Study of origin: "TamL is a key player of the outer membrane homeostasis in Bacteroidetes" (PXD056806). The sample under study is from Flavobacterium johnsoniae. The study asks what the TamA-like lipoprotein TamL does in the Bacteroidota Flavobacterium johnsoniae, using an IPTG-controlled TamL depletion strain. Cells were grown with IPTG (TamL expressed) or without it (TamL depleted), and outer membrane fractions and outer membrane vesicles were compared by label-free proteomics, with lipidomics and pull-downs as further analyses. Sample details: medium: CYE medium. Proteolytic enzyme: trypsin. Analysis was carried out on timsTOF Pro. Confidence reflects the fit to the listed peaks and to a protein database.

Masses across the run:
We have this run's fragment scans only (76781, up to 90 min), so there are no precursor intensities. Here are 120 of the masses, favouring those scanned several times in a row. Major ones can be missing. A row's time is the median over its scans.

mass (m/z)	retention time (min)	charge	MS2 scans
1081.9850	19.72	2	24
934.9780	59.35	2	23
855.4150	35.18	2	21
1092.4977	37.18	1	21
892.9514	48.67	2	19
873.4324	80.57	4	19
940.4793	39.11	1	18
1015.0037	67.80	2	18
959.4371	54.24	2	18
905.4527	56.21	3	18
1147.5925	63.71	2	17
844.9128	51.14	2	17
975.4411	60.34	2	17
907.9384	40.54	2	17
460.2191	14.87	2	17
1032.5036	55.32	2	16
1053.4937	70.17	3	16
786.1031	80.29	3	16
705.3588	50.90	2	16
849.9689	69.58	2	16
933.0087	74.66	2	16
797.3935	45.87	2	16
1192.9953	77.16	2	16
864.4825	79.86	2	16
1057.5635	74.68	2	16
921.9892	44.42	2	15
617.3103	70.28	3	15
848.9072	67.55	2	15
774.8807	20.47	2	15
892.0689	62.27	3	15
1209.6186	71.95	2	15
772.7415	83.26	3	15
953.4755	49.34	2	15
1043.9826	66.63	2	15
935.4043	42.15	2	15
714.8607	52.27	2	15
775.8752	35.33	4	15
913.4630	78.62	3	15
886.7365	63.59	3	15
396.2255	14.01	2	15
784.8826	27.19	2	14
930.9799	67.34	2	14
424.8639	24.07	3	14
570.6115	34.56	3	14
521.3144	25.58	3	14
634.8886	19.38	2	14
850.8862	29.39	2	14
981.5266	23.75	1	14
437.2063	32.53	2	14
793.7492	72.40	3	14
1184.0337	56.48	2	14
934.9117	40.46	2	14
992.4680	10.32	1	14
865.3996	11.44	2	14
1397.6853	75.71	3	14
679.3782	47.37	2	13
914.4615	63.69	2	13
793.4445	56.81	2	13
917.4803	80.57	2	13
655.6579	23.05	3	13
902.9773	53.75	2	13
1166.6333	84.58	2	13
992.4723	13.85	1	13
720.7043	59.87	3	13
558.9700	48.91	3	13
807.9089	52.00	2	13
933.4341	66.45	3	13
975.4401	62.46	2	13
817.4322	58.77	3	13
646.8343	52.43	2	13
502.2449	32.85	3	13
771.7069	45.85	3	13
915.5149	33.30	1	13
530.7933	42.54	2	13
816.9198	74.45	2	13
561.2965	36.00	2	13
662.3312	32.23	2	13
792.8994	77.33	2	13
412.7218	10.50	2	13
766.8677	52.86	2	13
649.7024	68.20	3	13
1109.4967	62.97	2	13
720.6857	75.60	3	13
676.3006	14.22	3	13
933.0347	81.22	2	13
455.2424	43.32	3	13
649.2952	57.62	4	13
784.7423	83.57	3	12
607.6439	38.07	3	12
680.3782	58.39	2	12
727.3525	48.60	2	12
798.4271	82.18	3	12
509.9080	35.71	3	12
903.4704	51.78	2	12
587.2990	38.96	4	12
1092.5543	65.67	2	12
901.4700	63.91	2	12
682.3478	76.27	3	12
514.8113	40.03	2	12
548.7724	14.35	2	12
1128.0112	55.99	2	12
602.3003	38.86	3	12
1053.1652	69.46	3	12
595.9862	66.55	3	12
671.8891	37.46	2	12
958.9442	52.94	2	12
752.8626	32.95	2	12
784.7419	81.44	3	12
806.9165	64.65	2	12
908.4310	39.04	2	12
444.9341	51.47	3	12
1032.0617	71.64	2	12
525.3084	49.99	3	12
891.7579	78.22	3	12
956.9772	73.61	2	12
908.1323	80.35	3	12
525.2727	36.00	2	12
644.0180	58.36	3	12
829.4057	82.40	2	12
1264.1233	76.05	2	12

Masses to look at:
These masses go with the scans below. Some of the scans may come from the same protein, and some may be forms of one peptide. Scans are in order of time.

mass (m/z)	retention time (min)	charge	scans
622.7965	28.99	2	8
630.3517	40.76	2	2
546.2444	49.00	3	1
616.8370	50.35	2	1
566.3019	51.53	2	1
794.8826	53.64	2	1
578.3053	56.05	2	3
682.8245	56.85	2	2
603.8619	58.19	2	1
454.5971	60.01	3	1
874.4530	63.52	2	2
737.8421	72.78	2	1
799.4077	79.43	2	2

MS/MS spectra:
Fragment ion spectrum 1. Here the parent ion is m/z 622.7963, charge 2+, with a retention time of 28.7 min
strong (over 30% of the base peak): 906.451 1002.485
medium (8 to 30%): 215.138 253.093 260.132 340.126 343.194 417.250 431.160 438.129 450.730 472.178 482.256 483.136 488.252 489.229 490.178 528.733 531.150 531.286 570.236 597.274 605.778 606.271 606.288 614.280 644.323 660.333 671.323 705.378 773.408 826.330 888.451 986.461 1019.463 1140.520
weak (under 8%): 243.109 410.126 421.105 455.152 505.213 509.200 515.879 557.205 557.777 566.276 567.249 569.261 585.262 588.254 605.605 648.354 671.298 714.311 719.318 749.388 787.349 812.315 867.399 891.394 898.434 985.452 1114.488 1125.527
Peptide: NQNDLENEIR
Confidence: confident
Alternative assignments: none
From: Tetratricopeptide repeat-containing protein (SAMN05444388_106144, A0A1M5Q116)
Marked peaks: 417.250 is y3, 531.286 is y4, 660.333 is y5, 773.408 is y6, 888.451 is y7, 1002.485 is y8, 243.109 is b2, 472.178 is b4, 585.262 is b5, 714.311 is b6, 985.452 is y8-NH3, 340.126 is b3-NH3, 455.152 is b4-NH3, 567.249 is b5-H2O, 614.280 is precursor-NH3++

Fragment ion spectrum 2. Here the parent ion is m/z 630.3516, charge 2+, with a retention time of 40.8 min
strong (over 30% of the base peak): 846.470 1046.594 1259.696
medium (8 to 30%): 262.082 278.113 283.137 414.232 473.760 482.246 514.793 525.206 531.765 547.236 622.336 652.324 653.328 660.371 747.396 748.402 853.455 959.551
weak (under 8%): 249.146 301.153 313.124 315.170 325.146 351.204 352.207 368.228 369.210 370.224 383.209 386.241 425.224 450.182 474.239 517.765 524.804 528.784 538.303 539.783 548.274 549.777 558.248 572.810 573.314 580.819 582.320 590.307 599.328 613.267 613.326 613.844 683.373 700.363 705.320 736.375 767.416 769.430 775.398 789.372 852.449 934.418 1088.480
Peptide: VNSIVSELDRK
Confidence: confident
Alternative assignments: none
From: Hypothetical lipoprotein (Fjoh_1084, A5FL08)
Marked peaks: 660.371 is y5, 747.396 is y6, 846.470 is y7, 959.551 is y8, 1046.594 is y9, 580.819 is y10++, 301.153 is b3, 414.232 is b4, 514.793 is y9-H2O++, 283.137 is b3-H2O, 582.320 is b6-H2O, 386.241 is a4, 1259.696 is precursor

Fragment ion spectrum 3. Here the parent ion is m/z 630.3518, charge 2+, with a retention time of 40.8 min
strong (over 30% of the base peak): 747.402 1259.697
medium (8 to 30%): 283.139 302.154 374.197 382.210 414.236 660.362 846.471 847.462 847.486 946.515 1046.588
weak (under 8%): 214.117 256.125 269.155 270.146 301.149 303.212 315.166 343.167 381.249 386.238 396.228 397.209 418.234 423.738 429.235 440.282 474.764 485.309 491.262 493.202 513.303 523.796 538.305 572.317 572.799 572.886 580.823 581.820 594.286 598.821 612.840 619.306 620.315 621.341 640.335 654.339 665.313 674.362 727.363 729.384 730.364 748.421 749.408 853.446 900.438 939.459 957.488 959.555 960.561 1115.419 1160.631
Same precursor as scan 2 and at about the same time. The peaks in common include scan 2's b3, b4, y5, y6, y7, y8, y9 and y10++.
Peptide: VNSIVSELDRK
Confidence: confident
Alternative assignments: none
From: Hypothetical lipoprotein (Fjoh_1084, A5FL08)
Marked peaks: 303.212 is y2, 418.234 is y3, 660.362 is y5, 747.402 is y6, 374.197 is y6++, 846.471 is y7, 423.738 is y7++, 959.555 is y8, 1046.588 is y9, 523.796 is y9++, 1160.631 is y10, 580.823 is y10++, 214.117 is b2, 301.149 is b3, 414.236 is b4, 513.303 is b5, 729.384 is b7, 957.488 is b9, 730.364 is y6-NH3, 283.139 is b3-H2O, 396.228 is b4-H2O, 397.209 is b4-NH3, 386.238 is a4, 485.309 is a5, 621.341 is precursor-H2O++, 1259.697 is precursor, 315.166 is NSI internal, 429.235 is IVSE internal

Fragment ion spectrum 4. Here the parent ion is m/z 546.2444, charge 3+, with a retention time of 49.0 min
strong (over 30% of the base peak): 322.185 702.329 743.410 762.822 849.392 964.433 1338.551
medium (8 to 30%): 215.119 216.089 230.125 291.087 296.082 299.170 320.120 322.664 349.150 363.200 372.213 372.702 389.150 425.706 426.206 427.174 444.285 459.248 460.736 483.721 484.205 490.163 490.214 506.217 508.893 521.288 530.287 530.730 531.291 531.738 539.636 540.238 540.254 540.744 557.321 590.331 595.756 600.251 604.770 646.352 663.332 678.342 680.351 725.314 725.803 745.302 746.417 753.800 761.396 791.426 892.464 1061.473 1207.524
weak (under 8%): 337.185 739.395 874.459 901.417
Peptide: none found

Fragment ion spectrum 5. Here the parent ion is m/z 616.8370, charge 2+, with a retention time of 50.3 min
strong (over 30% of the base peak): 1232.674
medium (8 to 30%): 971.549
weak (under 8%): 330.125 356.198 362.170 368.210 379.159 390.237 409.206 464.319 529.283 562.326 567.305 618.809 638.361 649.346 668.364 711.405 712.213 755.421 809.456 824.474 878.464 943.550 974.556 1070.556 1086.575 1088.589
Peptide: none found

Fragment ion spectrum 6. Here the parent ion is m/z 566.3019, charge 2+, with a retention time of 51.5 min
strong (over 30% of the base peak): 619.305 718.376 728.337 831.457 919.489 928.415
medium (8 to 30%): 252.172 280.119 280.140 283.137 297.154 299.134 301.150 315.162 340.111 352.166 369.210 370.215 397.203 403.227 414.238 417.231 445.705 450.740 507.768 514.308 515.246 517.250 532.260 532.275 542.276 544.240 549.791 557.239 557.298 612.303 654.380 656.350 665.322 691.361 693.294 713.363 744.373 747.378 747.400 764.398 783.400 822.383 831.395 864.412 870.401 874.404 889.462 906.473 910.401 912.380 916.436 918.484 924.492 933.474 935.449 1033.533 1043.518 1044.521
Against scan 2, the neutral mass is about 128.10 Da lighter. Shared peaks include scan 2's b3 and b4. Shifted by that mass: that scan's y5 to 532.275 (y4 here), y6 to 619.305 (y5 here), y7 to 718.376 (y6 here), y8 to 831.457 (y7 here), y9 to 918.484 (y8 here).
Peptide: VNSIVSELDR
Confidence: confident
Alternative assignments: none
From: Hypothetical lipoprotein (Fjoh_1084, A5FL08)
Marked peaks: 403.227 is y3, 532.275 is y4, 619.305 is y5, 718.376 is y6, 831.457 is y7, 918.484 is y8, 301.150 is b3, 414.238 is b4, 515.246 is y4-NH3, 450.740 is y8-H2O++, 507.768 is y9-H2O++, 283.137 is b3-H2O, 397.203 is b4-NH3, 557.298 is precursor-H2O++

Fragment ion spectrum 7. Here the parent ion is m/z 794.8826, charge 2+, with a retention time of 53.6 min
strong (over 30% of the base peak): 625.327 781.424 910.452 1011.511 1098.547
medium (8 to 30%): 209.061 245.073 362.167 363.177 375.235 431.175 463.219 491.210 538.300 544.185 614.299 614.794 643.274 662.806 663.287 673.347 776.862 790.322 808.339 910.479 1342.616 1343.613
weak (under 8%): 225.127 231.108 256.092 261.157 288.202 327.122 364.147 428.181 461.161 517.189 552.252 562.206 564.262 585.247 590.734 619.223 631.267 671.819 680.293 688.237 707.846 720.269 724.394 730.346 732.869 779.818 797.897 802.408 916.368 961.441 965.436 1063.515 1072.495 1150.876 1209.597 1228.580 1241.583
Peptide: VFDESTEGVSYSLR
Confidence: confident
Alternative assignments: none
From: Peptidyl-prolyl cis-trans isomerase (SAMN05444388_102578, A0A1M5JKE0)
Marked peaks: 288.202 is y2, 375.235 is y3, 538.300 is y4, 625.327 is y5, 724.394 is y6, 781.424 is y7, 910.452 is y8, 1011.511 is y9, 1098.547 is y10, 614.299 is y11++, 1342.616 is y12, 671.819 is y12++, 362.167 is b3, 491.210 is b4, 808.339 is b7, 1209.597 is y11-H2O, 662.806 is y12-H2O++, 663.287 is y12-NH3++, 790.322 is b7-H2O, 463.219 is a4, 1343.613 is y12 isotope

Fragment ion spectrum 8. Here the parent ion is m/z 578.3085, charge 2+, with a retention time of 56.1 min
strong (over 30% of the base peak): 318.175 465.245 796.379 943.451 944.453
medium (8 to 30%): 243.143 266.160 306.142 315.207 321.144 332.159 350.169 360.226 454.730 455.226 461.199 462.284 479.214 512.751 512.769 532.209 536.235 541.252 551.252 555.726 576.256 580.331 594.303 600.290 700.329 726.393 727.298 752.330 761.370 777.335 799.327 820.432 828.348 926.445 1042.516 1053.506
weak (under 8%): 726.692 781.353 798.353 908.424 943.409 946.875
Peptide: IVFTTEFGNK
Confidence: confident
Alternative assignments: none
From: Hypothetical lipoprotein (Fjoh_1084, A5FL08)
Marked peaks: 318.175 is y3, 465.245 is y4, 796.379 is y7, 943.451 is y8, 1042.516 is y9, 360.226 is b3, 243.143 is y2-H2O, 512.751 is y9-H2O++, 332.159 is FTT-H2O internal, 350.169 is FTT internal, 479.214 is FTTE internal, 944.453 is y8 isotope

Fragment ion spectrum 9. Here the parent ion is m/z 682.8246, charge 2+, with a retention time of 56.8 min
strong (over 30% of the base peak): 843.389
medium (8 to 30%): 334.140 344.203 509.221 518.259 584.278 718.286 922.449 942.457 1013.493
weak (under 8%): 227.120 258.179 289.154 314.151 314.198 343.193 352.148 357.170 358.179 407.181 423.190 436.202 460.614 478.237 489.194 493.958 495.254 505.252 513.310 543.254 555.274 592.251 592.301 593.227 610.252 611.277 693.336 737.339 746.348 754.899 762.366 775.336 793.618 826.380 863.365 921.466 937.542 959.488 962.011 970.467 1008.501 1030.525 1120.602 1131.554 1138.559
Peptide: TSYAVPYFSDSK
Confidence: probable
Alternative assignments: none
From: Hypothetical lipoprotein (Fjoh_1084, A5FL08)
Marked peaks: 436.202 is y4, 746.348 is y6, 843.389 is y7, 942.457 is y8, 1013.493 is y9, 352.148 is b3, 423.190 is b4, 334.140 is b3-H2O, 610.252 is PYFSD internal

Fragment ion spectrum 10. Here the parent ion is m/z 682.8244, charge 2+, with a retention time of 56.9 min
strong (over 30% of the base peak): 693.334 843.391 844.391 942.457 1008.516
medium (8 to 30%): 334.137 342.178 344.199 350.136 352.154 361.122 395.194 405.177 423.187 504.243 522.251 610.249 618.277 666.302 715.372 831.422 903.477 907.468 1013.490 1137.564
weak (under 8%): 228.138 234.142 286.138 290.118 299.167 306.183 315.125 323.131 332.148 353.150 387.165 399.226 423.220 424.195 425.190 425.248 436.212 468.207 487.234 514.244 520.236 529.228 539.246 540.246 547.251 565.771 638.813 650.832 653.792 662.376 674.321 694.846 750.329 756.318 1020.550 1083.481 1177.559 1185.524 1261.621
The same precursor as scan 9 and at about the same time. Recurring here: scan 9's b3, b4, y4, y7, y8 and y9.
Peptide: TSYAVPYFSDSK
Confidence: probable
Alternative assignments: none
From: Hypothetical lipoprotein (Fjoh_1084, A5FL08)
Marked peaks: 234.142 is y2, 436.212 is y4, 843.391 is y7, 942.457 is y8, 1013.490 is y9, 352.154 is b3, 423.187 is b4, 522.251 is b5, 332.148 is y3-NH3, 334.137 is b3-H2O, 405.177 is b4-H2O, 504.243 is b5-H2O, 395.194 is a4, 674.321 is precursor-NH3++, 350.136 is FSD internal, 610.249 is PYFSD internal

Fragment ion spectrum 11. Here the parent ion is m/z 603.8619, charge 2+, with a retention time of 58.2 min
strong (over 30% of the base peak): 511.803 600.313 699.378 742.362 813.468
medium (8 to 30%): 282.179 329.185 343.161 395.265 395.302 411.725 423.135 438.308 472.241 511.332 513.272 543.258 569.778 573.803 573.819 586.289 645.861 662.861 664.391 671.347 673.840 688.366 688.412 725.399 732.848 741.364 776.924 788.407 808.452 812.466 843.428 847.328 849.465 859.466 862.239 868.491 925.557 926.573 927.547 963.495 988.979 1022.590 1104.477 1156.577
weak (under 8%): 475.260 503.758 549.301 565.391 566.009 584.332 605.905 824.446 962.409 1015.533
Peptide: LAPLLVSSPGPR
Confidence: confident
Alternative assignments: none
From: Aspartate aminotransferase family protein (BKM63_08560, A0A1J7CB24)
Marked peaks: 513.272 is y5, 600.313 is y6, 699.378 is y7, 812.466 is y8, 925.557 is y9, 1022.590 is y10, 511.803 is y10++, 282.179 is b3, 395.265 is b4

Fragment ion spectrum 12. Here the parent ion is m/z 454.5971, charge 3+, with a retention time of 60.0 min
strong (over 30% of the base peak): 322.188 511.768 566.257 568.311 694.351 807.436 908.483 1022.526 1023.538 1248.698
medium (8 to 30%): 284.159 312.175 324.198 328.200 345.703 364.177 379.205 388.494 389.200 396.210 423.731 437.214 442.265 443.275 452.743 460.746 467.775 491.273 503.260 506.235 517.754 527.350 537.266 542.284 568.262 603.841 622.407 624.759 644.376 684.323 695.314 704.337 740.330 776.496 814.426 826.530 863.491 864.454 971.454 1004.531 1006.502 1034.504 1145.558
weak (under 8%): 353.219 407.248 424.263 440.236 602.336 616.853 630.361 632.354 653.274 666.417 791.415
Peptide: ILINTLKEDFR
Confidence: confident
Alternative assignments: none
From: Hypothetical lipoprotein (Fjoh_1084, A5FL08)
Marked peaks: 322.188 is y2, 437.214 is y3, 566.257 is y4, 694.351 is y5, 807.436 is y6, 908.483 is y7, 1022.526 is y8, 511.768 is y8++, 568.311 is y9++, 379.205 is y9+++, 1248.698 is y10, 442.265 is LINT internal, 1023.538 is y8 isotope

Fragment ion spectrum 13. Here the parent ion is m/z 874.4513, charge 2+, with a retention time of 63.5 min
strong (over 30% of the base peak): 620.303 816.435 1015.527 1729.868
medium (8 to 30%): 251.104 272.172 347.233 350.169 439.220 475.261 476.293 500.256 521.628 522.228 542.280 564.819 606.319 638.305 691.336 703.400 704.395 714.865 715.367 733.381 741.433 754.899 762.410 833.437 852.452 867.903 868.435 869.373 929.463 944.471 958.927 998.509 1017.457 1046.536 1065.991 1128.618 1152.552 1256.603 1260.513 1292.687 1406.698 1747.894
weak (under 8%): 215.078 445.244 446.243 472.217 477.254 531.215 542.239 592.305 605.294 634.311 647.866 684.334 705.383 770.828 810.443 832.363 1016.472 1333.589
Peptide: EIVDYLAQNNLTAQR
Confidence: probable
Alternative assignments: none
From: Peptidyl-prolyl cis-trans isomerase (SAMN05444388_102578, A0A1M5JKE0)
Marked peaks: 475.261 is y4, 816.435 is y7, 1015.527 is y9, 1128.618 is y10, 564.819 is y10++, 1406.698 is y12, 620.303 is b5, 733.381 is b6, 1046.536 is b9, 998.509 is y9-NH3, 439.220 is b4-H2O, 715.367 is b6-H2O, 1256.603 is b11-NH3, 592.305 is a5, 705.383 is a6

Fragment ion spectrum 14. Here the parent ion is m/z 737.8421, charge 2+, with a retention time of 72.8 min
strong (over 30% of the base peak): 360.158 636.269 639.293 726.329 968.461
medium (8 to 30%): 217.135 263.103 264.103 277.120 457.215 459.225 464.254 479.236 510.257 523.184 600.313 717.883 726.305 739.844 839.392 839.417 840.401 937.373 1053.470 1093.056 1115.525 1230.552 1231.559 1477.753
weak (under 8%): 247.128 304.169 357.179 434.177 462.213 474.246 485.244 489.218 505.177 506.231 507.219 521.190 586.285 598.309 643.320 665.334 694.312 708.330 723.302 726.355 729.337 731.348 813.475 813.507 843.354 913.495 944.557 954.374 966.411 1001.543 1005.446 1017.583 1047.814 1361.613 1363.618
Peptide: LMDFEISETDFK
Confidence: confident
Alternative assignments: none
From: Hypothetical lipoprotein (Fjoh_1084, A5FL08)
Marked peaks: 510.257 is y4, 639.293 is y5, 726.329 is y6, 839.417 is y7, 968.461 is y8, 1115.525 is y9, 1230.552 is y10, 1361.613 is y11, 360.158 is b3, 507.219 is b4, 636.269 is b5, 708.330 is y6-H2O, 489.218 is b4-H2O, 731.348 is b6-H2O, 217.135 is a2, 479.236 is a4, 729.337 is precursor-NH3++, 263.103 is DF internal, 277.120 is FE internal, 523.184 is MDFE internal

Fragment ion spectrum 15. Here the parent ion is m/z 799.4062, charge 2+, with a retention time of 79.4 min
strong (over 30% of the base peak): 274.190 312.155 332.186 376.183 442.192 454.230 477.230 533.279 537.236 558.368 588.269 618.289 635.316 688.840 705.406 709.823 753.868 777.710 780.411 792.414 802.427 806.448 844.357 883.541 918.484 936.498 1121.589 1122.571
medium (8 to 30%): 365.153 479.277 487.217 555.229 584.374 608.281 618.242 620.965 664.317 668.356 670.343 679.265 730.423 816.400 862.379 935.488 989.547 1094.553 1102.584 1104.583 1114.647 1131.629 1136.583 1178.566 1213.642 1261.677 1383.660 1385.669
Peptide: LTDFWETNLFGVR
Confidence: confident
Alternative assignments: none
From: Hemoglobin (SAMN05444388_101350, A0A1M5GC71) (or a close relative)
Marked peaks: 274.190 is y2, 705.406 is y6, 806.448 is y7, 935.488 is y8, 1121.589 is y9, 1383.660 is y11, 477.230 is b4, 918.484 is y8-NH3, 312.155 is b3-H2O

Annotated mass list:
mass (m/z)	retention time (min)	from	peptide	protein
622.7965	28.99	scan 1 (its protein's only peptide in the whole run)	NQNDLENEIR	Tetratricopeptide repeat-containing protein (A0A1M5Q116) (rests on one peptide)
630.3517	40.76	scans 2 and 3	VNSIVSELDRK	Hypothetical lipoprotein (A5FL08)
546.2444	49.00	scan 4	unknown	-
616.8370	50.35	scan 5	unknown	-
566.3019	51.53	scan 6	VNSIVSELDR	Hypothetical lipoprotein (A5FL08)
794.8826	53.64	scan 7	VFDESTEGVSYSLR	Peptidyl-prolyl cis-trans isomerase (A0A1M5JKE0)
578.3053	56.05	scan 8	IVFTTEFGNK	Hypothetical lipoprotein (A5FL08)
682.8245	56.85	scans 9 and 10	TSYAVPYFSDSK	Hypothetical lipoprotein (A5FL08)
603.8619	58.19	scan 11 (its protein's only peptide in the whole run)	LAPLLVSSPGPR	Aspartate aminotransferase family protein (A0A1J7CB24) (rests on one peptide)
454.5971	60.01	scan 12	ILINTLKEDFR	Hypothetical lipoprotein (A5FL08)
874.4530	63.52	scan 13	EIVDYLAQNNLTAQR	Peptidyl-prolyl cis-trans isomerase (A0A1M5JKE0)
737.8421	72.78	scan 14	LMDFEISETDFK	Hypothetical lipoprotein (A5FL08)
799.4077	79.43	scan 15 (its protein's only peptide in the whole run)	LTDFWETNLFGVR	Hemoglobin (A0A1M5GC71) (or a close relative) (rests on one peptide)

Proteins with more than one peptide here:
- Scans 2, 3, 6, 8, 9, 10, 12 and 14: 6 peptides of Hypothetical lipoprotein (Fjoh_1084, A5FL08). These scans cover residues 37-48 and 80-123 of its 211 residues.
- Scans 7 and 13: 2 peptides of Peptidyl-prolyl cis-trans isomerase (SAMN05444388_102578, A0A1M5JKE0). These scans cover residues 34-48 and 110-123 of its 176 residues.